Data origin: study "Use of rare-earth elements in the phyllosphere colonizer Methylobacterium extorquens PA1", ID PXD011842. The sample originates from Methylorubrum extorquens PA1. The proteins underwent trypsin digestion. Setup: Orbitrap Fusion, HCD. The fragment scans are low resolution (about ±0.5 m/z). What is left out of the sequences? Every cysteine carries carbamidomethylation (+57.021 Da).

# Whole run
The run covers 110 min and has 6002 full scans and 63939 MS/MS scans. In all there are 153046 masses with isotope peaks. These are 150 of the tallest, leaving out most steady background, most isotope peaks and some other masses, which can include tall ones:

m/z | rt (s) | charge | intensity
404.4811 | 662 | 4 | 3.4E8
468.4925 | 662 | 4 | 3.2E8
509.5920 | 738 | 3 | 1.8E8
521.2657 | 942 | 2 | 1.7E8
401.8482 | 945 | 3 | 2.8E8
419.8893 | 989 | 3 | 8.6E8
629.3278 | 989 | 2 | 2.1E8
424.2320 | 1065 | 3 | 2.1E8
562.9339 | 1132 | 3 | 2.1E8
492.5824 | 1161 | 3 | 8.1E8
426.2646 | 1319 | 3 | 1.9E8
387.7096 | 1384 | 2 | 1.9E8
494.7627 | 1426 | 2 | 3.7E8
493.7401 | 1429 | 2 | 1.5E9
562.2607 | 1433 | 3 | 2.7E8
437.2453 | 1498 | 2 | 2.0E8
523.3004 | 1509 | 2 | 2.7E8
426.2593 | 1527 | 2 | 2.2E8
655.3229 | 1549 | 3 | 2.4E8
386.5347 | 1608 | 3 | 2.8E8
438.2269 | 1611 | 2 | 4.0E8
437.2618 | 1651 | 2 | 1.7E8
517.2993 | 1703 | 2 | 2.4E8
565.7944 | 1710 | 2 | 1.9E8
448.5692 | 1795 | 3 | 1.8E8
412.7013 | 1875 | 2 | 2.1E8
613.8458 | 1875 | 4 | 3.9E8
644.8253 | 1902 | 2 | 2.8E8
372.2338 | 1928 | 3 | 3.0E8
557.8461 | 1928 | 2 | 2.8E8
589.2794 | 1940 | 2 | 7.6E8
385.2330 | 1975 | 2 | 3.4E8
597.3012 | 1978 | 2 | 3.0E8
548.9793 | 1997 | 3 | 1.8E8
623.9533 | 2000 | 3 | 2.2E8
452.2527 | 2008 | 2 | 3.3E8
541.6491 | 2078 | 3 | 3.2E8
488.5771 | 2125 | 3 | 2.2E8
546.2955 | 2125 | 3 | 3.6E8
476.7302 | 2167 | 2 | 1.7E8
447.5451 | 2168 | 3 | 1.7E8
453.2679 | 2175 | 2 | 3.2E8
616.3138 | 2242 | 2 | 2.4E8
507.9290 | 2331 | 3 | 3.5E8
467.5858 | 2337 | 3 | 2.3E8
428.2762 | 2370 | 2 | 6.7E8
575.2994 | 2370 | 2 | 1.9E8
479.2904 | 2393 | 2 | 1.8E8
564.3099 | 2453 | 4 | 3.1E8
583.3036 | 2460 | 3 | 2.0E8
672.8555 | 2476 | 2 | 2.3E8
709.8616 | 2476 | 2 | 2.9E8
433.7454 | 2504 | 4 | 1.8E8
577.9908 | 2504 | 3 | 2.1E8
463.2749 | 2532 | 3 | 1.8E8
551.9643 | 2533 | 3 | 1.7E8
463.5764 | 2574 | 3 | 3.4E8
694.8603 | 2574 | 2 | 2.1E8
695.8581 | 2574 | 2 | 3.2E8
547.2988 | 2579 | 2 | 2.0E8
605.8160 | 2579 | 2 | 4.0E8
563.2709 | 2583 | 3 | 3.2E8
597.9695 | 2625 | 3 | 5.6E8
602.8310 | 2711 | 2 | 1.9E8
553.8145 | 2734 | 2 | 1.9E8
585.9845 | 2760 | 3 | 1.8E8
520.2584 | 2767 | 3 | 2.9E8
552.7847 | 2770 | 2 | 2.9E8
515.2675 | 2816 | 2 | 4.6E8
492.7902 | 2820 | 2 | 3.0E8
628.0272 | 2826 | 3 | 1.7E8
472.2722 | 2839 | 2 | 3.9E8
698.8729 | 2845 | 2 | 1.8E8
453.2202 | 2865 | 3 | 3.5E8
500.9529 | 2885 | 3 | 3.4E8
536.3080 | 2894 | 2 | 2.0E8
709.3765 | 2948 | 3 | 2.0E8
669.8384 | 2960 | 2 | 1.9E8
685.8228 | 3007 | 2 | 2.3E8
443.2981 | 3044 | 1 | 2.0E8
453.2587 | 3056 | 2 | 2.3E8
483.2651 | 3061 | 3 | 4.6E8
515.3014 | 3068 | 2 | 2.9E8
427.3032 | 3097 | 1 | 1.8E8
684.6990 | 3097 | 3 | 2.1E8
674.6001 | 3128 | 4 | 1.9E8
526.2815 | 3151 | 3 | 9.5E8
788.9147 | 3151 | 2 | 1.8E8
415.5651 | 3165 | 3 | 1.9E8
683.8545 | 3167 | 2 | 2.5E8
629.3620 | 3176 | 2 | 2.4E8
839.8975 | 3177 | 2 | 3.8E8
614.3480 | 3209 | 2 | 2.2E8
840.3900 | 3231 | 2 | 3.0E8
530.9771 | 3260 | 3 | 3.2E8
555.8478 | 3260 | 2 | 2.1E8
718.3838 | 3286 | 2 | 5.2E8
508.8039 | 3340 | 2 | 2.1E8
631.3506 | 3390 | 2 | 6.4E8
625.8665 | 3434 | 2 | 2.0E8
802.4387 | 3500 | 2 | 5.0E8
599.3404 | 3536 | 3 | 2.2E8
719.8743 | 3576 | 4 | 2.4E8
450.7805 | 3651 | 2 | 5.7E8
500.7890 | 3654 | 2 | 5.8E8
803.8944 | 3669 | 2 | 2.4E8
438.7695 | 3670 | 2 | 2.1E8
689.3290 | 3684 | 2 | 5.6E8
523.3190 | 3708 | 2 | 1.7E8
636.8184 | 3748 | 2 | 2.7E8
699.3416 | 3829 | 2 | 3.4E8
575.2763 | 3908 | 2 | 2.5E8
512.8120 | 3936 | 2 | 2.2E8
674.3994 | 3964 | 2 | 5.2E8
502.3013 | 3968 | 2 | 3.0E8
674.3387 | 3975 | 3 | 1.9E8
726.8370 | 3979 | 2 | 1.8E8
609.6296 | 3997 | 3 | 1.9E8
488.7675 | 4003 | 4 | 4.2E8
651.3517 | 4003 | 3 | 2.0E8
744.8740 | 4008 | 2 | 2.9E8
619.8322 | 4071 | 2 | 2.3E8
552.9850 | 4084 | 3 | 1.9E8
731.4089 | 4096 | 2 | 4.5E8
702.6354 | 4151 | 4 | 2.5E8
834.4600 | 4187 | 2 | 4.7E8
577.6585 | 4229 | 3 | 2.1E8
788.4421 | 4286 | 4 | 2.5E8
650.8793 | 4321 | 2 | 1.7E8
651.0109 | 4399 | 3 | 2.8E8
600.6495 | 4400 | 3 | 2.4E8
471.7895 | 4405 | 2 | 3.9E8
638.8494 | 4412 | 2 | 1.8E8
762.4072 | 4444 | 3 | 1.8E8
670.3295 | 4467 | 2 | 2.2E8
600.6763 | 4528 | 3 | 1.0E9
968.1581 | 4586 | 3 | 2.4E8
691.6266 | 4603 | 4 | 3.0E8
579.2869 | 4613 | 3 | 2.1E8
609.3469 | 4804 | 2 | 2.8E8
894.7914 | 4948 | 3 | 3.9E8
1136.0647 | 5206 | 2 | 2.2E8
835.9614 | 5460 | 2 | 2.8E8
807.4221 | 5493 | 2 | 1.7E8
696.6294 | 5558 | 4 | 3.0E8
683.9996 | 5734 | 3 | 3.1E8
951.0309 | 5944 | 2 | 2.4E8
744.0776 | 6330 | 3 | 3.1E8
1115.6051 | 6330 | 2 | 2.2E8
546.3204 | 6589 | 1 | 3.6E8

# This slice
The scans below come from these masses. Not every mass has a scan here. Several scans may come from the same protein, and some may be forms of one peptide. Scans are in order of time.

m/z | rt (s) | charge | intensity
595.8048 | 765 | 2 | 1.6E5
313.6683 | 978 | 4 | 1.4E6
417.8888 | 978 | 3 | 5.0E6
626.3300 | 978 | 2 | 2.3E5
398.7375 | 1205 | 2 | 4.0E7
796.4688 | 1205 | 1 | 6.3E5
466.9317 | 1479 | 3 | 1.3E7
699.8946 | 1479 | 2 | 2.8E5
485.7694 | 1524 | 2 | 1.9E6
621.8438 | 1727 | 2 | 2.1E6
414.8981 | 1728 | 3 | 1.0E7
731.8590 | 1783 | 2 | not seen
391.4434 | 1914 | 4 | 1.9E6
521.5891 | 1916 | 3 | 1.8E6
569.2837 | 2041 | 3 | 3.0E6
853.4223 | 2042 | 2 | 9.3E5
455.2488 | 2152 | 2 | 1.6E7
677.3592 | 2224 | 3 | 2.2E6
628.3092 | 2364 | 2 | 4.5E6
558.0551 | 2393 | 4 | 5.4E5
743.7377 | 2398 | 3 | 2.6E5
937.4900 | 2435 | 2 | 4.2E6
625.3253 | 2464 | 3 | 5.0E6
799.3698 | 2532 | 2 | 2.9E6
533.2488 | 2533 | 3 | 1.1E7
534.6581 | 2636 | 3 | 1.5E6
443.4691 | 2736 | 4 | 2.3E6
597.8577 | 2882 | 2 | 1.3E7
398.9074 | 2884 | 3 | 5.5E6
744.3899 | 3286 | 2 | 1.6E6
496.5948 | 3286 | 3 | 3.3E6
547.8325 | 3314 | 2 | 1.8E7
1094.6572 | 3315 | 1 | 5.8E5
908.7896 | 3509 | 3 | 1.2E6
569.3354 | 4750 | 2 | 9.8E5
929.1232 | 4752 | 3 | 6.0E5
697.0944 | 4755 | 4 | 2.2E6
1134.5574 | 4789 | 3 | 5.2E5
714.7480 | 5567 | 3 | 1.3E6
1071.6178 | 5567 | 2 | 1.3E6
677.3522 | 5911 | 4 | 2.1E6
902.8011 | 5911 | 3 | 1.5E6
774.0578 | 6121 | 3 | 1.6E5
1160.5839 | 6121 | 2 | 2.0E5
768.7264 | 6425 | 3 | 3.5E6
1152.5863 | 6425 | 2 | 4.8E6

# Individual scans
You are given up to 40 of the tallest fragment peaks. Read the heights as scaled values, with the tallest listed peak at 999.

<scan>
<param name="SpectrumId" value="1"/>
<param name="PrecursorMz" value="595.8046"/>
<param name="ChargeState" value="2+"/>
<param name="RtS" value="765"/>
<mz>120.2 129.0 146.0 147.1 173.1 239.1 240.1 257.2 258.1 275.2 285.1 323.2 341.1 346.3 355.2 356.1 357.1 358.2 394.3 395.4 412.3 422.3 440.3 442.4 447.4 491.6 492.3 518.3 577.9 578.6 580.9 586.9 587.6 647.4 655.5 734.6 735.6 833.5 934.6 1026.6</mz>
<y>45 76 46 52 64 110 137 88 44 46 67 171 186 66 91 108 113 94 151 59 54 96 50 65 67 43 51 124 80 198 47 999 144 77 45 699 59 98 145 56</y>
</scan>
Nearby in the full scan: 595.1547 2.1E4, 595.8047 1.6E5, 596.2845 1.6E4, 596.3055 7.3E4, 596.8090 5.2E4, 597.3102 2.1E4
What each peak is:
y1 147.1
y2 275.2
y3 346.3
y4 447.4
y5 518.3
y6 647.4
y7 734.6
y8 833.5
y9 934.6
b2 257.2
b3 358.2
b2-H2O 239.1
b2-NH3 240.1
b3-NH3 341.1
b4-NH3 440.3
b6-H2O 655.5
b10-H2O 1026.6
precursor-H2O++ 586.9
y7 M+1 735.6
Top hit: QQTVSEATAQK
Confidence in the match: firm

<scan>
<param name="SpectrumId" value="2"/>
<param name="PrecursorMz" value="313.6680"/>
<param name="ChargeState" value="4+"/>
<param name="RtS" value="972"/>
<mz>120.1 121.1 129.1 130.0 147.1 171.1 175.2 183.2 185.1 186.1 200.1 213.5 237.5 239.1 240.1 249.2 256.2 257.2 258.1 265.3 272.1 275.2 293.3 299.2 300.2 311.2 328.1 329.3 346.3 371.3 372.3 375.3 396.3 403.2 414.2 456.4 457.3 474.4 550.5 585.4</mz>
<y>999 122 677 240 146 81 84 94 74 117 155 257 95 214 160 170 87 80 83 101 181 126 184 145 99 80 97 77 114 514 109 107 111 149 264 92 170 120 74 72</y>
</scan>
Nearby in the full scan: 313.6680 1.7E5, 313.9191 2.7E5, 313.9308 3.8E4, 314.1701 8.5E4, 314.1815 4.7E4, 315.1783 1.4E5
What each peak is:
y1 147.1
y2 275.2
y3 346.3
y4 474.4
b2 256.2
b3 371.3
b3++ 186.1
y4-H2O 456.4
y4-NH3 457.3
y5-H2O 585.4
b2-NH3 239.1
y1-H2O or b2++ 129.1
F immonium 120.1
b3 M+1 372.3
Top hit: VRDMFEQAKK
Confidence in the match: firm

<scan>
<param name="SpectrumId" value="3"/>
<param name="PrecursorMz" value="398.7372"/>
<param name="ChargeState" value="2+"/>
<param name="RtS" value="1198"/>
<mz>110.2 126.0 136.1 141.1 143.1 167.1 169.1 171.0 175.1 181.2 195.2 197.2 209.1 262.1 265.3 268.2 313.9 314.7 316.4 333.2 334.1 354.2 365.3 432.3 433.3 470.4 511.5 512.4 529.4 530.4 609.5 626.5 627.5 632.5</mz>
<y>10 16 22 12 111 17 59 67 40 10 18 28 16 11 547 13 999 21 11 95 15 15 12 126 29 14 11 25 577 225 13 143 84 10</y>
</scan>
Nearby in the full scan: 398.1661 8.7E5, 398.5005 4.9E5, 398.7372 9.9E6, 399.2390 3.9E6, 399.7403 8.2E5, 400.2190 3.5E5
What each peak is:
y1 175.1
y3 333.2
y4 432.3
y5 529.4
y5++ 265.3
y6 626.5
y6++ 313.9
b2 171.0
y5-NH3 512.4
a2 143.1
y4 M+1 433.3
y5 M+1 530.4
Top hit: VAPPVASR
Confidence in the match: firm

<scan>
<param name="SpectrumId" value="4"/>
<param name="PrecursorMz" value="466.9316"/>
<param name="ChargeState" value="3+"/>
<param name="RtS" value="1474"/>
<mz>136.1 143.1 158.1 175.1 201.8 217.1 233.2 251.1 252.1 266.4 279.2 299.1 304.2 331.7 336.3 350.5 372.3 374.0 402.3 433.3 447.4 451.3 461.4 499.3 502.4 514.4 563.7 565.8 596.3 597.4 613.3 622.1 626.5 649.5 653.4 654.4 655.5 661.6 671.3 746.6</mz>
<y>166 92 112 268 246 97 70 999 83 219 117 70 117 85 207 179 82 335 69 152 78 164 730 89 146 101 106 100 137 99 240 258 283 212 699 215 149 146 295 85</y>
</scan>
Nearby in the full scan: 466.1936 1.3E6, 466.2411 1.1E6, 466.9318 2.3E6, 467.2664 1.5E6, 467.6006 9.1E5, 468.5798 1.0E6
What each peak is:
y1 175.1
y3 402.3
y3++ 201.8
y4++ 266.4
y8++ 451.3
y10++ 565.8
y11++ 622.1
b6 626.5
b9++ 499.3
y1-NH3 158.1
y4-NH3 514.4
Top hit: RLVEAGLEEARR
Confidence in the match: firm

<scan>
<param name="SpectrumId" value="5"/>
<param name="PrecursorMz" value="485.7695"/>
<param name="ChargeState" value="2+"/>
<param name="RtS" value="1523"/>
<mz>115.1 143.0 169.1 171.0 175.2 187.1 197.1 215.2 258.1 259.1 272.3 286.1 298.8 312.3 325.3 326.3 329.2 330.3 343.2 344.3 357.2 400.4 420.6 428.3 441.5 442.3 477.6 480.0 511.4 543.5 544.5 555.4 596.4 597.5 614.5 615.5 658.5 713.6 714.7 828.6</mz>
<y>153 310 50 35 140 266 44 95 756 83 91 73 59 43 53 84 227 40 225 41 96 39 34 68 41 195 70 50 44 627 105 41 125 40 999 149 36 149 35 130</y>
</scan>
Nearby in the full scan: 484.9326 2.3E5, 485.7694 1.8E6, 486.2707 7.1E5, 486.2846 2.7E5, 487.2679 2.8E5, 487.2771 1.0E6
What each peak is:
y1 175.2
y3 343.2
y4 442.3
y5 543.5
y5++ 272.3
y6 614.5
y7 713.6
y8 828.6
b2 143.0
b3 258.1
b4 357.2
b5 428.3
y3-H2O 325.3
y3-NH3 326.3
y6-H2O 596.4
b6-H2O 511.4
a2 115.1
a4 329.2
a5 400.4
y5 M+1 544.5
y6 M+1 615.5
y7 M+1 714.7
Top hit: AADVATVPAR
Confidence in the match: firm

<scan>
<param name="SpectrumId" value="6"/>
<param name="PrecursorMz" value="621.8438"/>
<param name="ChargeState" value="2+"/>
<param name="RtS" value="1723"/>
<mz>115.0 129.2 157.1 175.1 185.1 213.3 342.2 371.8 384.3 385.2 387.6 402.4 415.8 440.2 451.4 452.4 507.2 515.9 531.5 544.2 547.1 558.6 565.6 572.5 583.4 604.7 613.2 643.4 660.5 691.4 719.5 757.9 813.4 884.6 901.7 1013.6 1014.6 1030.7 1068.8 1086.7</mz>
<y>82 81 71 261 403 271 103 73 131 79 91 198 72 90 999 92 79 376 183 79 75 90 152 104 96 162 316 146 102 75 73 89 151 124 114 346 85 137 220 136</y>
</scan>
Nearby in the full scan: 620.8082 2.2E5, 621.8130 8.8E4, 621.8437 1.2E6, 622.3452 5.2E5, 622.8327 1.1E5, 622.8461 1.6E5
Against scan 4, the neutral mass is about 156.10 Da lighter. The peaks in common include that scan's y1, y3 and y8++.
What each peak is:
y1 175.1
y3 402.4
y4 531.5
y5 660.5
y6++ 387.6
y7++ 415.8
y8 901.7
y8++ 451.4
y9 1030.7
y9++ 515.9
b2 213.3
b3 342.2
b6 583.4
b10 1068.8
y1-H2O 157.1
y3-H2O 384.3
y5-NH3 643.4
y9-NH3 1013.6
y9-H2O++ 507.2
a2 185.1
y10++ or b6-H2O 565.6
y8-NH3 or a9 884.6
precursor-H2O++ 613.2
y9-NH3 M+1 1014.6
Top hit: LVEAGLEEARR
Confidence in the match: firm

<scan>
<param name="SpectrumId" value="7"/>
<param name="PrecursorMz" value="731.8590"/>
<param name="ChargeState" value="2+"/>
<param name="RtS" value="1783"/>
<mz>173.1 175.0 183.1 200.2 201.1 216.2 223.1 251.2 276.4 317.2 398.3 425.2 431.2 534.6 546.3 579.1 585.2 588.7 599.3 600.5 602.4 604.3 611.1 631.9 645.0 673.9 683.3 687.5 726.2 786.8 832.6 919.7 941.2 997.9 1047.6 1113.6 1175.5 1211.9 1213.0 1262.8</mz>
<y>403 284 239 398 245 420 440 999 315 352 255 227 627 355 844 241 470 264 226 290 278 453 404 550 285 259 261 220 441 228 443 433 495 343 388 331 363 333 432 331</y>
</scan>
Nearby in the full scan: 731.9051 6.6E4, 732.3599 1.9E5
What each peak is:
y1 175.0
y2 276.4
y5 604.3
y7 832.6
y8 919.7
y9 1047.6
y11 1175.5
y11++ 588.7
y12 1262.8
y12++ 631.9
b2-H2O 183.1
b5-H2O 398.3
a2 173.1
Top hit: VTSGAQSDIEQATR
Confidence in the match: firm

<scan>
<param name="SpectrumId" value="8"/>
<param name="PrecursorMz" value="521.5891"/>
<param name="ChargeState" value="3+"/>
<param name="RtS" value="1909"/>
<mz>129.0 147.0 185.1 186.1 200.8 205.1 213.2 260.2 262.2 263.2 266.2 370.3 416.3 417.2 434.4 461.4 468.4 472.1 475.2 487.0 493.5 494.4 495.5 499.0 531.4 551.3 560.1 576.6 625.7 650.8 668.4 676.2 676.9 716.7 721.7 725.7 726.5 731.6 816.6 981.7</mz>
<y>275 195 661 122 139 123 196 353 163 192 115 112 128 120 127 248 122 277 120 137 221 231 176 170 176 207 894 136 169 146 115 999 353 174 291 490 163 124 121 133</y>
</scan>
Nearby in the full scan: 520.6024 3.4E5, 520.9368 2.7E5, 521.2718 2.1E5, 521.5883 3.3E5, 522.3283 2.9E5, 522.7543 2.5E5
What each peak is:
y1 147.0
y2 262.2
y4 461.4
y8 981.7
y9++ 560.1
y10++ 625.7
y11++ 676.2
y12++ 725.7
b2 213.2
b8++ 494.4
y1-H2O 129.0
a2 185.1
Top hit: IVTMHEFEDAKDK
Confidence in the match: firm

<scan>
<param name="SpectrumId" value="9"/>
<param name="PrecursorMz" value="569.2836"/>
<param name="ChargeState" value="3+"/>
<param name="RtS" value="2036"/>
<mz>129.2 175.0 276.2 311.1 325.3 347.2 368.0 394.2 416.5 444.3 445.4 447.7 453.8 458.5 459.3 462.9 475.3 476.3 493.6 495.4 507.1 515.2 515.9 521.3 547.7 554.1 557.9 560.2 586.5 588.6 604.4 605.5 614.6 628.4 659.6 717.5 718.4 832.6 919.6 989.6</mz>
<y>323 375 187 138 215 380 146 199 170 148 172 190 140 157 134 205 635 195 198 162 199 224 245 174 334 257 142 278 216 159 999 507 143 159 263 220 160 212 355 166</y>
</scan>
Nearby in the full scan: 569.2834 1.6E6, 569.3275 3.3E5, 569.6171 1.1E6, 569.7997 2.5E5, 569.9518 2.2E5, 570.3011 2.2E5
Against scan 7, the neutral mass is about 243.13 Da heavier. Recurring here: scan 7's y1, y2, y5, y7 and y8.
What each peak is:
y1 175.0
y2 276.2
y3 347.2
y4 475.3
y5 604.4
y6 717.5
y7 832.6
y8 919.6
b4 444.3
b7 659.6
b8++ 394.2
b10 989.6
b10++ 495.4
b3-H2O 325.3
y10++ or a6 560.2
y11++ or b6 588.6
y4 M+1 476.3
y5 M+1 605.5
Top hit: DKVTSGAQSDIEQATR
Confidence in the match: firm

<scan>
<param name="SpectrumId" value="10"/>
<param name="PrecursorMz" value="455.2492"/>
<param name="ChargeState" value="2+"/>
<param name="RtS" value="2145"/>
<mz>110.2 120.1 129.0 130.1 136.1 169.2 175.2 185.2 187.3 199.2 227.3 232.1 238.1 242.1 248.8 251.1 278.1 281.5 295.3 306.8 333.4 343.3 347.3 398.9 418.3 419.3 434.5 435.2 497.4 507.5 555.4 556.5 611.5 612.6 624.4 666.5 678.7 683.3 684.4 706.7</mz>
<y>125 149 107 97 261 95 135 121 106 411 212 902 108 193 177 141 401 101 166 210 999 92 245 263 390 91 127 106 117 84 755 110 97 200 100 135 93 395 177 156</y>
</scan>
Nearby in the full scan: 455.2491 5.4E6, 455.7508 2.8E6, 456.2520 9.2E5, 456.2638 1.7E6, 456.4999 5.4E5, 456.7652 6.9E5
What each peak is:
y1 175.2
y2 232.1
y6 683.3
y7++ 398.9
b2 227.3
a2 199.2
H immonium 110.2
y6 M+1 684.4
Top hit: LLNEAHGR
Confidence in the match: tentative

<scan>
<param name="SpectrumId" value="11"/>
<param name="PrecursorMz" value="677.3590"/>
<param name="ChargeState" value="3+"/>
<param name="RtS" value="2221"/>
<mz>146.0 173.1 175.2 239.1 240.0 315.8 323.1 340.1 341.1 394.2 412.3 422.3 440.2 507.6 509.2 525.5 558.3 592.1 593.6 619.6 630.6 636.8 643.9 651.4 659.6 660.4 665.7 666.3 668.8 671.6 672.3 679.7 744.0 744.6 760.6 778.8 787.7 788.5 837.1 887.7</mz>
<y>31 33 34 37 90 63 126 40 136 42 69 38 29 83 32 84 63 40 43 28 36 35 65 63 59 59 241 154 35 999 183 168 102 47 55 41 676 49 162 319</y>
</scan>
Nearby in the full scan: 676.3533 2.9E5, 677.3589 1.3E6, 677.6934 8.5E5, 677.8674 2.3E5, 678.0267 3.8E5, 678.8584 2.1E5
What each peak is:
y1 175.2
y5++ 315.8
y10++ 593.6
y12++ 679.7
y13++ 744.0
y14++ 787.7
y14+++ 525.5
y15++ 837.1
y16++ 887.7
y3-H2O 412.3
b2-H2O 239.1
b2-NH3 240.0
b3-H2O 340.1
b3-NH3 341.1
b4-NH3 440.2
precursor-H2O+++ 671.6
Top hit: QQTVSEATAQKIDAEVRR
Confidence in the match: firm

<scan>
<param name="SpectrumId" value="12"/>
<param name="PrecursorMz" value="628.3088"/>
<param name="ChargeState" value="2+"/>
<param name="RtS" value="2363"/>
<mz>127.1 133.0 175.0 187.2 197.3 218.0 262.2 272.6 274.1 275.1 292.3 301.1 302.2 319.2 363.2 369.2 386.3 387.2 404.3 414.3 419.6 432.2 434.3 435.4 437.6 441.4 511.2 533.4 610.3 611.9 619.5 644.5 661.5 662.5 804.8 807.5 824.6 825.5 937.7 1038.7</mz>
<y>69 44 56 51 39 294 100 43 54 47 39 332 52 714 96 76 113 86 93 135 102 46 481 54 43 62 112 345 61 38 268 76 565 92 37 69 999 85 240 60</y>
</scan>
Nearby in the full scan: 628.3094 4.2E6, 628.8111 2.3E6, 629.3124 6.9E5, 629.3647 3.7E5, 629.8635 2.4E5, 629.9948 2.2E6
What each peak is:
y2 262.2
y3 363.2
y4 434.3
y5 533.4
y6 661.5
y7 824.6
y8 937.7
y9 1038.7
b2 218.0
b3 319.2
b4 432.2
y6-NH3 644.5
y7-NH3 807.5
b3-H2O 301.1
b4-H2O 414.3
a1 133.0
a4 404.3
precursor-H2O++ 619.5
y4 M+1 435.4
y6 M+1 662.5
y7 M+1 825.5
Top hit: CGTIYQVATSR
Confidence in the match: firm

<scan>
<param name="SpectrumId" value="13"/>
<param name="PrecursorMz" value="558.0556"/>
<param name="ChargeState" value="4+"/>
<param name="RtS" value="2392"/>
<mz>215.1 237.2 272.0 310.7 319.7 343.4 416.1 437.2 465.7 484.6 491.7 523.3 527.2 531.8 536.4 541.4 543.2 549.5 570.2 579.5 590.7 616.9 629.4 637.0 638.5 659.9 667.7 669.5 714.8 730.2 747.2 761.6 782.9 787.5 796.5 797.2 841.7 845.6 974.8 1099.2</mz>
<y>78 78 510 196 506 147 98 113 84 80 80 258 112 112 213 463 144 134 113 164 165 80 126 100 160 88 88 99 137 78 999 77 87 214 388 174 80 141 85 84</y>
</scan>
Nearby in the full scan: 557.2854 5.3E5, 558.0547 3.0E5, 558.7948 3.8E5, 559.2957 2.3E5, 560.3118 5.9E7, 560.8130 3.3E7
What each peak is:
y3 343.4
y5 541.4
y6 638.5
y6++ 319.7
b6 669.5
b14++ 747.2
b15++ 796.5
b15-H2O++ 787.5
y5-H2O or b5-NH3 523.3
Top hit: KLLQGEPPVRDSGDVPPTPAR
Confidence in the match: good

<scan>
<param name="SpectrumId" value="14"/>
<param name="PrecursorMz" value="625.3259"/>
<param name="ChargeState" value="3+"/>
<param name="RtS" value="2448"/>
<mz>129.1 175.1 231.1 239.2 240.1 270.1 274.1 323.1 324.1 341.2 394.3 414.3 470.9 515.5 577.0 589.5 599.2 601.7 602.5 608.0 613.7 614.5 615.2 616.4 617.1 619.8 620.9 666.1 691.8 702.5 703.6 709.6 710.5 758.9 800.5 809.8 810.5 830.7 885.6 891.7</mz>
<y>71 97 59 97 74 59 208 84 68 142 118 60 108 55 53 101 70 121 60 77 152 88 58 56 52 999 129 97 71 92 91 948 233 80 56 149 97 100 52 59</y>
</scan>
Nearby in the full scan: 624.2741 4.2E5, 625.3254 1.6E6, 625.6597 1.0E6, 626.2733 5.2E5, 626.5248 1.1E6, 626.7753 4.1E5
Against scan 11, the neutral mass is about 156.10 Da lighter. Recurring here: that scan's y1. Moved by the same mass, divided by the ion's charge: scan 11's y10++ to 515.5 (y9++ here), y12++ to 601.7 (y11++ here), y13++ to 666.1 (y12++ here), y14++ to 709.6 (y13++ here), y15++ to 758.9 (y14++ here).
What each peak is:
y1 175.1
y2 274.1
y5 589.5
y6 702.5
y7 830.7
y9++ 515.5
y11++ 601.7
y12++ 666.1
y13++ 709.6
y14++ 758.9
y15++ 809.8
y8-H2O++ 470.9
y15-H2O++ 800.5
b2-H2O 239.2
b3-NH3 341.2
b8-H2O++ 414.3
Top hit: QQTVSEATAQKIDAEVR
Confidence in the match: firm

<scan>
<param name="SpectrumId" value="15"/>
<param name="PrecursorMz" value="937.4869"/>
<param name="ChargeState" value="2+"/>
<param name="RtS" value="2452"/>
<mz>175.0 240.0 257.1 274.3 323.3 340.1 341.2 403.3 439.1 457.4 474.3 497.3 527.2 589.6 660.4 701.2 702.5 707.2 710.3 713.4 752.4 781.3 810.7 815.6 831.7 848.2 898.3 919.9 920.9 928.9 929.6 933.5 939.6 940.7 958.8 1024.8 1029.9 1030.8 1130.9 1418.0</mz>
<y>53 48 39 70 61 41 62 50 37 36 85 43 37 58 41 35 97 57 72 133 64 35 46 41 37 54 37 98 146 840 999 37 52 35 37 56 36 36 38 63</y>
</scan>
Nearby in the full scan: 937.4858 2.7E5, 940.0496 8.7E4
What each peak is:
y2 274.3
y3 403.3
y4 474.3
y6 702.5
b2 257.1
b3-H2O 340.1
b3-NH3 341.2
b5-NH3 527.2
precursor-H2O++ 928.9
Top hit: QQTVSEATAQKIDAEVR
Confidence in the match: firm

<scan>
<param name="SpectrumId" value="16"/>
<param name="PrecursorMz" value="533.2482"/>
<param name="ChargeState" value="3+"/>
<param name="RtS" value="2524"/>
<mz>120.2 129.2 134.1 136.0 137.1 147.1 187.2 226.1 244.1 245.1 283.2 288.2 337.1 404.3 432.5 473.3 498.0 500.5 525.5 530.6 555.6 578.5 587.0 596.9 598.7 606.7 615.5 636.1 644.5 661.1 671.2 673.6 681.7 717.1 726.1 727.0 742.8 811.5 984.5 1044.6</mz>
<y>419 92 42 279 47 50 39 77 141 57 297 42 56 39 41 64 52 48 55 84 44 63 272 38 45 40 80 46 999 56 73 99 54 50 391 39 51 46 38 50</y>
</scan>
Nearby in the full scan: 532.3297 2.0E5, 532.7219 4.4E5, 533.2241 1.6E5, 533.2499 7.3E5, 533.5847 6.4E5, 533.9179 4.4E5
What each peak is:
y1 147.1
y2 244.1
y3 404.3
y6 673.6
y6++ 337.1
y9++ 530.6
y10++ 587.0
y11++ 644.5
y12++ 726.1
y1-H2O 129.2
y2-H2O 226.1
a2 283.2
F immonium 120.2
Y immonium 136.0
Top hit: FYDLDRDPATCPK
Confidence in the match: firm

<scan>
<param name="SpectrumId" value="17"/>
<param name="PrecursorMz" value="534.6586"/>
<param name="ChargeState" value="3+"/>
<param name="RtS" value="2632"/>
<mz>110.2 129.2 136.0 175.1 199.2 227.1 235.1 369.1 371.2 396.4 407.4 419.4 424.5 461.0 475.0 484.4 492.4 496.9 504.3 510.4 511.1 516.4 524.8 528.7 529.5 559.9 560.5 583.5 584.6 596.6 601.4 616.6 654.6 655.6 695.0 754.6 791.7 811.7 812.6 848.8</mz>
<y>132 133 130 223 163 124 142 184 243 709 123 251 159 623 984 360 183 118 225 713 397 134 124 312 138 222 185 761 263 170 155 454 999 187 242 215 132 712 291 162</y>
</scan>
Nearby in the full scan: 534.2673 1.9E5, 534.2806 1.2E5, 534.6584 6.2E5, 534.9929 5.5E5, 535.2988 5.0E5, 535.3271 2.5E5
What each peak is:
y1 175.1
y4 484.4
y5 583.5
y6 654.6
y7 791.7
y7++ 396.4
b6 596.6
b8 754.6
b9 811.7
b10++ 475.0
b11++ 510.4
b12++ 559.9
b13++ 616.6
a1 129.2
precursor-H2O+++ 528.7
H immonium 110.2
y5 M+1 584.6
y6 M+1 655.6
b9 M+1 812.6
Top hit: RLALAASAGHAVLPVR
Confidence in the match: firm

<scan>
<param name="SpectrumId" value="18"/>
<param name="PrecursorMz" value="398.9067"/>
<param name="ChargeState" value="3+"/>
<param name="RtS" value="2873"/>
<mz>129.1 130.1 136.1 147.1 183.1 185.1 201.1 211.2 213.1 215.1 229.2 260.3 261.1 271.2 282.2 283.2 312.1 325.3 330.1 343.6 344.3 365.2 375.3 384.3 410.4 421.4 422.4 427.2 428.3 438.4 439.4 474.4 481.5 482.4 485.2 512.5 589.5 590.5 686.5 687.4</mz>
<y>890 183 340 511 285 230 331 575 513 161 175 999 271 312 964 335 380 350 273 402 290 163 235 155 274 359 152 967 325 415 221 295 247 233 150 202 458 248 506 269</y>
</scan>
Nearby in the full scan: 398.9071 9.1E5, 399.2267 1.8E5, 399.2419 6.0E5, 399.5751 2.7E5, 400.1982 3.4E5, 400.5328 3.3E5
What each peak is:
y1 147.1
y2 260.3
y3 375.3
y4 474.4
y5 589.5
y6 686.5
b3 325.3
b4 438.4
y1-H2O 129.1
b4-NH3 421.4
a4 410.4
y6 M+1 687.4
Top hit: KVPLAPDVDLK
Confidence in the match: firm

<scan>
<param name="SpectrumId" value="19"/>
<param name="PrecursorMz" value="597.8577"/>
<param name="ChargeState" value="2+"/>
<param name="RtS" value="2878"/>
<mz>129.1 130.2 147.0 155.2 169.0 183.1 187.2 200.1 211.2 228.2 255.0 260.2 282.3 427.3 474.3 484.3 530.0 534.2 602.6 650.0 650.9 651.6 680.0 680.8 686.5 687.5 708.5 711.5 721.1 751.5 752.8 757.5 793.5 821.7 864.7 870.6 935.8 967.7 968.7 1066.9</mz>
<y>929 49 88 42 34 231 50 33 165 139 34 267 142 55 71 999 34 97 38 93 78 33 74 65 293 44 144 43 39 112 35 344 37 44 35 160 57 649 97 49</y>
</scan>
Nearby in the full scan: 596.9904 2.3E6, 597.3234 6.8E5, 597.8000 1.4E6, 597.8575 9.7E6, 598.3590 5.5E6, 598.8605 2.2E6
The same neutral mass as scan 18, in a different charge state and at about the same time. Recurring here: that scan's y1, y2, y4 and y6.
What each peak is:
y1 147.0
y2 260.2
y4 474.3
y6 686.5
y7 757.5
y8 870.6
y9 967.7
y9++ 484.3
y10++ 534.2
b2 228.2
b9 935.8
y1-H2O 129.1
b2-NH3 211.2
a2 200.1
y6 M+1 687.5
y9 M+1 968.7
Top hit: KVPLAPDVDLK
Confidence in the match: firm

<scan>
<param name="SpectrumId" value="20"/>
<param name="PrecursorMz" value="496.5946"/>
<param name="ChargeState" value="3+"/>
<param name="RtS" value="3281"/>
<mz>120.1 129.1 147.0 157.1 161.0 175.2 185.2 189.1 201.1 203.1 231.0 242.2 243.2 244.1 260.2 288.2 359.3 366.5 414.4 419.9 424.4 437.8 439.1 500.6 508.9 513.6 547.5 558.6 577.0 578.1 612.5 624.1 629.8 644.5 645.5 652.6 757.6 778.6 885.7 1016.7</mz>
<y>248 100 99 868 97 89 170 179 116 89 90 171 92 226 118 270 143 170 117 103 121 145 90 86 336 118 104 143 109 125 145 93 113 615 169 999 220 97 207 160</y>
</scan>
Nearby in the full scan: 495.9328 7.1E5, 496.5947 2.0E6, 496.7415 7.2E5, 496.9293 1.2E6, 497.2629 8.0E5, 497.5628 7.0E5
What each peak is:
y1 147.0
y4 547.5
y5 644.5
y6 757.6
y7 885.7
y8 1016.7
y8++ 508.9
y9++ 558.6
y10++ 624.1
y11++ 652.6
b2 185.2
b3 242.2
b7++ 366.5
a2 157.1
y5 M+1 645.5
Top hit: ALGMVMQLPERDK
Confidence in the match: firm

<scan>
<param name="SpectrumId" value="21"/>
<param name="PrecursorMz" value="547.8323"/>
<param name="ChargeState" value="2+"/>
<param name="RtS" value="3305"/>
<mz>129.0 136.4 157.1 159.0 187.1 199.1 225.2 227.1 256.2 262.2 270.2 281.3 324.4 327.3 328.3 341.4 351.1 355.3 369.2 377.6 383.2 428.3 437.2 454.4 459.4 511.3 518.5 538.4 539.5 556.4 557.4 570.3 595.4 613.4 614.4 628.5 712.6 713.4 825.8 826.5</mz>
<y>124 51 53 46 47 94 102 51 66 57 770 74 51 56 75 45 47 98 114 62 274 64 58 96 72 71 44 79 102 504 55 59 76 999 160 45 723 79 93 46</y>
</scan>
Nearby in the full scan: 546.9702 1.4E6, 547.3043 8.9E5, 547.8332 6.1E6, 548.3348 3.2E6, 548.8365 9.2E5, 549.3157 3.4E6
What each peak is:
y5 459.4
y6 556.4
y7 613.4
y8 712.6
y9 825.8
b2 157.1
b3 270.2
b4 383.2
y2-NH3 187.1
y6-H2O 538.4
y7-H2O 595.4
a4 355.3
a5 454.4
y6 M+1 557.4
y7 M+1 614.4
y8 M+1 713.4
Top hit: GVLLVGPPGTGK
Confidence in the match: firm

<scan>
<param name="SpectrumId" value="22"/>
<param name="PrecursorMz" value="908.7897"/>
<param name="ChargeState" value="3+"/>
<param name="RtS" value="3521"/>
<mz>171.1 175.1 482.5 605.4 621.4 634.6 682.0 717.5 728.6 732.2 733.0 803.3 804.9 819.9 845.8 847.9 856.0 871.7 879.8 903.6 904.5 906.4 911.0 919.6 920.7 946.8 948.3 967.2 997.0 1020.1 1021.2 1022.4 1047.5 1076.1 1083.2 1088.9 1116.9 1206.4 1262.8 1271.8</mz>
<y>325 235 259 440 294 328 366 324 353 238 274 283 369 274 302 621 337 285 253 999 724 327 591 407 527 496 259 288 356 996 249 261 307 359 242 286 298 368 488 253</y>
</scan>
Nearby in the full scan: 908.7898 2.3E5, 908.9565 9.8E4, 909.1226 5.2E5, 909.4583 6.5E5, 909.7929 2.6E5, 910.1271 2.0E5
Relative to scan 9, this peptide measures about 1018.52 Da heavier. Shared peaks include that scan's y1, y6 and y8. Moved by the same mass, divided by the ion's charge: that scan's b8++ to 903.6 (b17++ here).
What each peak is:
y1 175.1
y6 717.5
y8 919.6
y9 1047.5
y20++ 1076.1
y22++ 1206.4
y22+++ 804.9
b17++ 903.6
b21-H2O++ 1116.9
y14++ or b13++ 732.2
b11 or y12 1262.8
Top hit: IAEEMIFGKDKVTSGAQSDIEQATR
Confidence in the match: good

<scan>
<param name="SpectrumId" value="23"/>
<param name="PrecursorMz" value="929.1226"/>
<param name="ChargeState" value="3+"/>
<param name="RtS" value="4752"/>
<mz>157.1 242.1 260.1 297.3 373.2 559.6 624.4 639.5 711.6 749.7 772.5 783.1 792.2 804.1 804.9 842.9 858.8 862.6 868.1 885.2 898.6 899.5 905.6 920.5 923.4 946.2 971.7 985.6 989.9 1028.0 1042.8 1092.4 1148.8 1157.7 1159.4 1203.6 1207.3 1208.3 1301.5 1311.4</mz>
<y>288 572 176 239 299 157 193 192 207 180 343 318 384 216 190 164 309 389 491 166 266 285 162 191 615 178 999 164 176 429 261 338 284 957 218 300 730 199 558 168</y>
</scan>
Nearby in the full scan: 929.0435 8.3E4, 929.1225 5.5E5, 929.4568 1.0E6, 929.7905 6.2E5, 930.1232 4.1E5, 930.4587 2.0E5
Compared with scan 20, the neutral mass is about 1297.58 Da heavier. Recurring here: that scan's b3. Shifted by that mass, divided by the ion's charge: that scan's y8++ to 1157.7 (y19++ here), y9++ to 1207.3 (y20++ here), y11++ to 1301.5 (y22++ here).
What each peak is:
y7 898.6
y8 985.6
y10 1203.6
y14++ 858.8
y16++ 971.7
y17++ 1028.0
y18++ 1092.4
y19++ 1157.7
y19+++ 772.5
y20++ 1207.3
y22++ 1301.5
y22+++ 868.1
y23+++ 905.6
b3 242.1
b4 373.2
b14++ 792.2
y19-H2O++ 1148.8
b14-H2O++ 783.1
a2 or y1-H2O 157.1
Top hit: ALGMVMQLPERDKLSMSFEQMTSR
Confidence in the match: firm

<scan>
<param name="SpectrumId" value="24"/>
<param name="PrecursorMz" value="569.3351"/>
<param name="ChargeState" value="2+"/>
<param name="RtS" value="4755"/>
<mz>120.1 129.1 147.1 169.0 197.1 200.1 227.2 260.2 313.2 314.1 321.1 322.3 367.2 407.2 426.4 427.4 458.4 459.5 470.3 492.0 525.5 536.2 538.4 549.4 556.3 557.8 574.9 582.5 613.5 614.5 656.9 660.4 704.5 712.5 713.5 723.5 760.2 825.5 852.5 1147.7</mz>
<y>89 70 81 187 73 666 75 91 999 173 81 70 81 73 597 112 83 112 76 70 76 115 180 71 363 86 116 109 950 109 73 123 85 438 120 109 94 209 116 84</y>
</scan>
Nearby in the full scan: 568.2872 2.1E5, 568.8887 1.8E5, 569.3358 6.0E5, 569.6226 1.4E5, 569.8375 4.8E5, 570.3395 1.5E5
Compared with scan 21, the neutral mass is about 43.01 Da heavier. Recurring here: that scan's y5, y6, y7, y8 and y9. Moved by the same mass: scan 21's b2 to 200.1, b3 to 313.2, b4 to 426.4.
What each peak is:
y1 147.1
y5 459.5
y6 556.3
y7 613.5
y8 712.5
y9 825.5
y10++ 470.3
b2 200.1
b3 313.2
b4 426.4
b5 525.5
b6 582.5
y1-H2O 129.1
y6-H2O 538.4
b4 M+1 427.4
y7 M+1 614.5
y8 M+1 713.5
Top hit: [Carbamyl]-GVLLVGPPGTGK
Confidence in the match: good

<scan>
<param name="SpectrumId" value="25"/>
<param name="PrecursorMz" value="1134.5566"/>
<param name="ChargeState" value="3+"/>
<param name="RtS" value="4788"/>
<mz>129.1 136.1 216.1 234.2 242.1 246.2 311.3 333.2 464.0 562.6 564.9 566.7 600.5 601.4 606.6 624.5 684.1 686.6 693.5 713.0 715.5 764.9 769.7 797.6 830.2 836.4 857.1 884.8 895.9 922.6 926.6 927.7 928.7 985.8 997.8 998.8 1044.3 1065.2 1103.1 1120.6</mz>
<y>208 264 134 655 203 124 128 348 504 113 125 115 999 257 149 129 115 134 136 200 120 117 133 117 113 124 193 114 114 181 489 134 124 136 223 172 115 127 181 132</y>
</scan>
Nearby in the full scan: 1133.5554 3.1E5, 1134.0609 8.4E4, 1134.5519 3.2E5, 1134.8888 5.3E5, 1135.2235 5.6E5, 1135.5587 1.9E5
What each peak is:
y2 234.2
y3 333.2
y6 600.5
y7 715.5
y9 926.6
y9++ 464.0
y10 997.8
b2 242.1
y1-H2O 129.1
y2-H2O 216.1
b3-H2O 311.3
b6-H2O or y12++ 624.5
Y immonium 136.1
y6 M+1 601.4
y9 M+1 927.7
y10 M+1 998.8
Top hit: IQSVTISGQDVSGTYVGGGNFSSYAPNDPGLVSK
Confidence in the match: good

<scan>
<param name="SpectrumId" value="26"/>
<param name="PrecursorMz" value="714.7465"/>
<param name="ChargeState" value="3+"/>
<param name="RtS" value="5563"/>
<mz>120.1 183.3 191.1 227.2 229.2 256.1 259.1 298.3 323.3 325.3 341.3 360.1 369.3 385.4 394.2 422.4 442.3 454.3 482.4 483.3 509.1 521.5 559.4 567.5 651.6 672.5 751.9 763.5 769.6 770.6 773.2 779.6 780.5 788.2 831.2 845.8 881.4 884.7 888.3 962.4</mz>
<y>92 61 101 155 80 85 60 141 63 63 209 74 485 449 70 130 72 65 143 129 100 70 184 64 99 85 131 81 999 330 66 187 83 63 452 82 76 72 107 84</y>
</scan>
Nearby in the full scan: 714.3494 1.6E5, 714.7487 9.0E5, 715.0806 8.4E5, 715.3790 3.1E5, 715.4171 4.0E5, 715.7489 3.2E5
What each peak is:
y4 360.1
y6 559.4
y7 672.5
y8 769.6
y8++ 385.4
y17++ 831.2
b2 227.2
b3 298.3
b4 369.3
b5 482.4
a4 341.3
y8 M+1 770.6
Top hit: ILAAIPGPVAVEEIPIAQGAGR
Confidence in the match: good

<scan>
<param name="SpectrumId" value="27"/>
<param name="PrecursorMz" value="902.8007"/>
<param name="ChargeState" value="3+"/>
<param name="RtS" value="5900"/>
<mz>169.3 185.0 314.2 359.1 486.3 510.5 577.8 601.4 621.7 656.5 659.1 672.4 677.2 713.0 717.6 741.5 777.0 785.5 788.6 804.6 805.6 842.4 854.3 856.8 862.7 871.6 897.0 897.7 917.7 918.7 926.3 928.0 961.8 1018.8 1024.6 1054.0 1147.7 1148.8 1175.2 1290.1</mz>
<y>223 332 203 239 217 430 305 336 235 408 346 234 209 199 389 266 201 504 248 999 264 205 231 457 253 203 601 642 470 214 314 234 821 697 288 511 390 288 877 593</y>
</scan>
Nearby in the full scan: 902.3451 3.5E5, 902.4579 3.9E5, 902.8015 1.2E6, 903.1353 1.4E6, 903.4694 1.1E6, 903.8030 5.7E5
What each peak is:
y6 717.6
y7 804.6
y8 917.7
y9 1018.8
y10 1147.7
y13++ 777.0
y16++ 926.3
y17++ 961.8
y19++ 1054.0
y23++ 1290.1
b3 359.1
b5 601.4
b6 672.4
b7 785.5
b8 856.8
precursor-H2O+++ 897.0
y7 M+1 805.6
y8 M+1 918.7
y10 M+1 1148.8
Top hit: KDDLEALAQGLLEYETLSGDEIRK
Confidence in the match: firm

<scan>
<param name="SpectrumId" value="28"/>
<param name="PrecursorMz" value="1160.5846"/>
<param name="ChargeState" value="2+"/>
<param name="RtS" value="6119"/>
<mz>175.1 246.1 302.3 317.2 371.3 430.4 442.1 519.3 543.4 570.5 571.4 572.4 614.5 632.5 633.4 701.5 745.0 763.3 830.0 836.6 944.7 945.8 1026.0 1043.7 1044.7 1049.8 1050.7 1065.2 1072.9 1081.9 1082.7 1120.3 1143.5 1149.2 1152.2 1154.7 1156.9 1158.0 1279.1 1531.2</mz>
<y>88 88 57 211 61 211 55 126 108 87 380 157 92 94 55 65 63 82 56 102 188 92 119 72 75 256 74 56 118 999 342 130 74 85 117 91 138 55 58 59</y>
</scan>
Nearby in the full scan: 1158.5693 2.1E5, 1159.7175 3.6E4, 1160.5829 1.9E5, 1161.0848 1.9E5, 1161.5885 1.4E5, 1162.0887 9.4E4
What each peak is:
y1 175.1
y2 246.1
y3 317.2
y4 430.4
y5 543.4
y6 614.5
y7 701.5
y9 944.7
y10 1043.7
y11 1156.9
y21++ 1081.9
b5-H2O 442.1
a6 519.3
y9 M+1 945.8
y11 M+1 1158.0
Top hit: GTPGFSGADLM[Oxidation]NLVNESALLAAR
Confidence in the match: firm

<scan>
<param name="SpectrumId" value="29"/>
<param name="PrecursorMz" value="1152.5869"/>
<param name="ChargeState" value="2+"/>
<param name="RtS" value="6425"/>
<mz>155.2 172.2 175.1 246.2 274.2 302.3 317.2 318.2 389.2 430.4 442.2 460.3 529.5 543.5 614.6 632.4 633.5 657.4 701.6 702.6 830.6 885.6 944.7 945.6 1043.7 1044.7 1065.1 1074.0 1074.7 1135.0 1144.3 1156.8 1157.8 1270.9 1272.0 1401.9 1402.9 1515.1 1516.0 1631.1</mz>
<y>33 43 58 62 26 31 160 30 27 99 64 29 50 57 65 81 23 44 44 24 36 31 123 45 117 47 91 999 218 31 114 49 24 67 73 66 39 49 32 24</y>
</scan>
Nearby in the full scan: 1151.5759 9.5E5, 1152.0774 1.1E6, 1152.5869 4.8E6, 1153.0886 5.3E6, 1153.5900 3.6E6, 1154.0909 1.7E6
Compared with scan 28, the neutral mass is about 16.00 Da lighter. Recurring here: scan 28's y3, y4, y5, y6, y7, y9, y10 and y11. Shifted by that mass, divided by the ion's charge: that scan's y21++ to 1074.0.
What each peak is:
y1 175.1
y2 246.2
y3 317.2
y4 430.4
y5 543.5
y6 614.6
y7 701.6
y8 830.6
y9 944.7
y10 1043.7
y11 1156.8
y12 1270.9
y13 1401.9
y14 1515.1
y21++ 1074.0
b5 460.3
b5-H2O 442.2
b6-H2O 529.5
b8-H2O 657.4
b10-H2O 885.6
y7 M+1 702.6
y9 M+1 945.6
y10 M+1 1044.7
y11 M+1 1157.8
y13 M+1 1402.9
y14 M+1 1516.0
Top hit: GTPGFSGADLMNLVNESALLAAR
Confidence in the match: firm

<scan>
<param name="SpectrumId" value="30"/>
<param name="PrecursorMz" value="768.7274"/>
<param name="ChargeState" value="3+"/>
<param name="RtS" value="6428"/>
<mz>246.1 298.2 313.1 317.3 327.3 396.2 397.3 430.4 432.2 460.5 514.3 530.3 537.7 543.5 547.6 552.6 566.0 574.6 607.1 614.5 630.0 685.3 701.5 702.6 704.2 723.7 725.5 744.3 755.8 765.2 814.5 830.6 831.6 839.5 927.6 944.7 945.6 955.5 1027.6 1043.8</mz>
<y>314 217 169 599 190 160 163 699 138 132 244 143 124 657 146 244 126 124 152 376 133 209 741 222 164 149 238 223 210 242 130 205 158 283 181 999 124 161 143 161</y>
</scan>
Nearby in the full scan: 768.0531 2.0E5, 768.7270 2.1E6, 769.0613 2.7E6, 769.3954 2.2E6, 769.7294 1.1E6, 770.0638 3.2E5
The same neutral mass as scan 29, in a different charge state and at about the same time. The peaks in common include that scan's y3, y4, y5, y6, y7, y8, y9 and y10.
What each peak is:
y2 246.1
y3 317.3
y4 430.4
y5 543.5
y6 614.5
y7 701.5
y8 830.6
y9 944.7
y10 1043.8
b4 313.1
b5 460.5
y9-NH3 927.6
b12-H2O++ 566.0
y7 M+1 702.6
y9 M+1 945.6
Top hit: GTPGFSGADLMNLVNESALLAAR
Confidence in the match: firm

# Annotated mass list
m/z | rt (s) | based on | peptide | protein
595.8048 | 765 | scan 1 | QQTVSEATAQK | ftsH
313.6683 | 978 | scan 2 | VRDMFEQAKK | ftsH
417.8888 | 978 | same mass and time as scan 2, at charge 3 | VRDMFEQAKK | ftsH
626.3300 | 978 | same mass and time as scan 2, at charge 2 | VRDMFEQAKK | ftsH
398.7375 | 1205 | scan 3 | VAPPVASR | TIGR02300 family protein (A0A1P8QV39)
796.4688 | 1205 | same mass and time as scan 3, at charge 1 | VAPPVASR | TIGR02300 family protein (A0A1P8QV39)
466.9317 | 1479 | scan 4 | RLVEAGLEEARR | ftsH
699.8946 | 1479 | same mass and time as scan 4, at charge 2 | RLVEAGLEEARR | ftsH
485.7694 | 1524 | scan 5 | AADVATVPAR | Molybdopterin molybdenumtransferase (A0AAX3WIS7)
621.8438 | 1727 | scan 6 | LVEAGLEEARR | ftsH
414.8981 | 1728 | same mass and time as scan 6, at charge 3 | LVEAGLEEARR | ftsH
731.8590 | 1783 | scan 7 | VTSGAQSDIEQATR | ftsH
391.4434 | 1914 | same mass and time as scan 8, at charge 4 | IVTMHEFEDAKDK | ftsH
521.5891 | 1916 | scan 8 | IVTMHEFEDAKDK | ftsH
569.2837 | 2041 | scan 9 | DKVTSGAQSDIEQATR | ftsH
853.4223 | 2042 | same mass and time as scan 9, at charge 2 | DKVTSGAQSDIEQATR | ftsH
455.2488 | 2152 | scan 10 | LLNEAHGR (only a guess) | ftsH, if the peptide is right
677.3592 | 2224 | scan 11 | QQTVSEATAQKIDAEVRR | ftsH
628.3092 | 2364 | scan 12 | CGTIYQVATSR | TIGR02300 family protein (A0A1P8QV39)
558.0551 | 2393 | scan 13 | KLLQGEPPVRDSGDVPPTPAR | ftsH
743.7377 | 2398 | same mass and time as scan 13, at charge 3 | KLLQGEPPVRDSGDVPPTPAR | ftsH
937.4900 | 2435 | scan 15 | QQTVSEATAQKIDAEVR | ftsH
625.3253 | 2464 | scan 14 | QQTVSEATAQKIDAEVR | ftsH
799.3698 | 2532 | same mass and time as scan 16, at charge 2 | FYDLDRDPATCPK | TIGR02300 family protein (A0A1P8QV39)
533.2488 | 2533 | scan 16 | FYDLDRDPATCPK | TIGR02300 family protein (A0A1P8QV39)
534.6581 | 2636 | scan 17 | RLALAASAGHAVLPVR | Molybdopterin molybdenumtransferase (A0AAX3WIS7)
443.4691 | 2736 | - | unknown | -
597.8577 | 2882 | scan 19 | KVPLAPDVDLK | ftsH
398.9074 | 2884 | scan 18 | KVPLAPDVDLK | ftsH
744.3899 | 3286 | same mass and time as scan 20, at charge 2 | ALGMVMQLPERDK | ftsH
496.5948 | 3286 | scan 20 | ALGMVMQLPERDK | ftsH
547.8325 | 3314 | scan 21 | GVLLVGPPGTGK | ftsH
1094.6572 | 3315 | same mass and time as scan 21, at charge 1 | GVLLVGPPGTGK | ftsH
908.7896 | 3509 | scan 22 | IAEEMIFGKDKVTSGAQSDIEQATR | ftsH
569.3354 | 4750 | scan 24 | [Carbamyl]-GVLLVGPPGTGK | ftsH
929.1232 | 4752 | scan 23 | ALGMVMQLPERDKLSMSFEQMTSR | ftsH
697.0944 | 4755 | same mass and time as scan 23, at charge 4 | ALGMVMQLPERDKLSMSFEQMTSR | ftsH
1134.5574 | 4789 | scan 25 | IQSVTISGQDVSGTYVGGGNFSSYAPNDPGLVSK | ftsH
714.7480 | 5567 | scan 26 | ILAAIPGPVAVEEIPIAQGAGR | Molybdopterin molybdenumtransferase (A0AAX3WIS7)
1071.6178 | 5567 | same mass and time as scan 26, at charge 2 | ILAAIPGPVAVEEIPIAQGAGR | Molybdopterin molybdenumtransferase (A0AAX3WIS7)
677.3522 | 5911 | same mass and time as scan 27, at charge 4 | KDDLEALAQGLLEYETLSGDEIRK | ftsH
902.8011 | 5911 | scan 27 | KDDLEALAQGLLEYETLSGDEIRK | ftsH
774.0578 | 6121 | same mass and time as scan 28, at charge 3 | GTPGFSGADLM[Oxidation]NLVNESALLAAR | ftsH
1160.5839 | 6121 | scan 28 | GTPGFSGADLM[Oxidation]NLVNESALLAAR | ftsH
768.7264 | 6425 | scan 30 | GTPGFSGADLMNLVNESALLAAR | ftsH
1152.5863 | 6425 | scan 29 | GTPGFSGADLMNLVNESALLAAR | ftsH

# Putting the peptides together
- Scans 1, 2, 4, 6, 7, 8, 9, 11, 13, 14, 15, 18, 19, 20, 21, 22, 23, 24, 25, 27, 28, 29 and 30: 18 peptides of ATP-dependent zinc metalloprotease FtsH (ftsH, A0A1S1P8X0, Methylorubrum extorquens). These scans cover residues 51-84, 191-202, 237-246, 341-351, 356-378, 383-395, 446-469, 478-502, 538-566 and 572-615 of its 642 residues. Scan 10 may belong here too.
- Scans 3, 12 and 16: 3 peptides of TIGR02300 family protein (KEC54_12095, A0A1P8QV39, Methylorubrum extorquens). These scans cover residues 19-50 of its 125 residues.
- Scans 5, 17 and 26: 3 peptides of Molybdopterin molybdenumtransferase (KEC54_26730, A0AAX3WIS7, Methylorubrum extorquens). These scans cover residues 13-34, 61-70 and 157-172 of its 408 residues.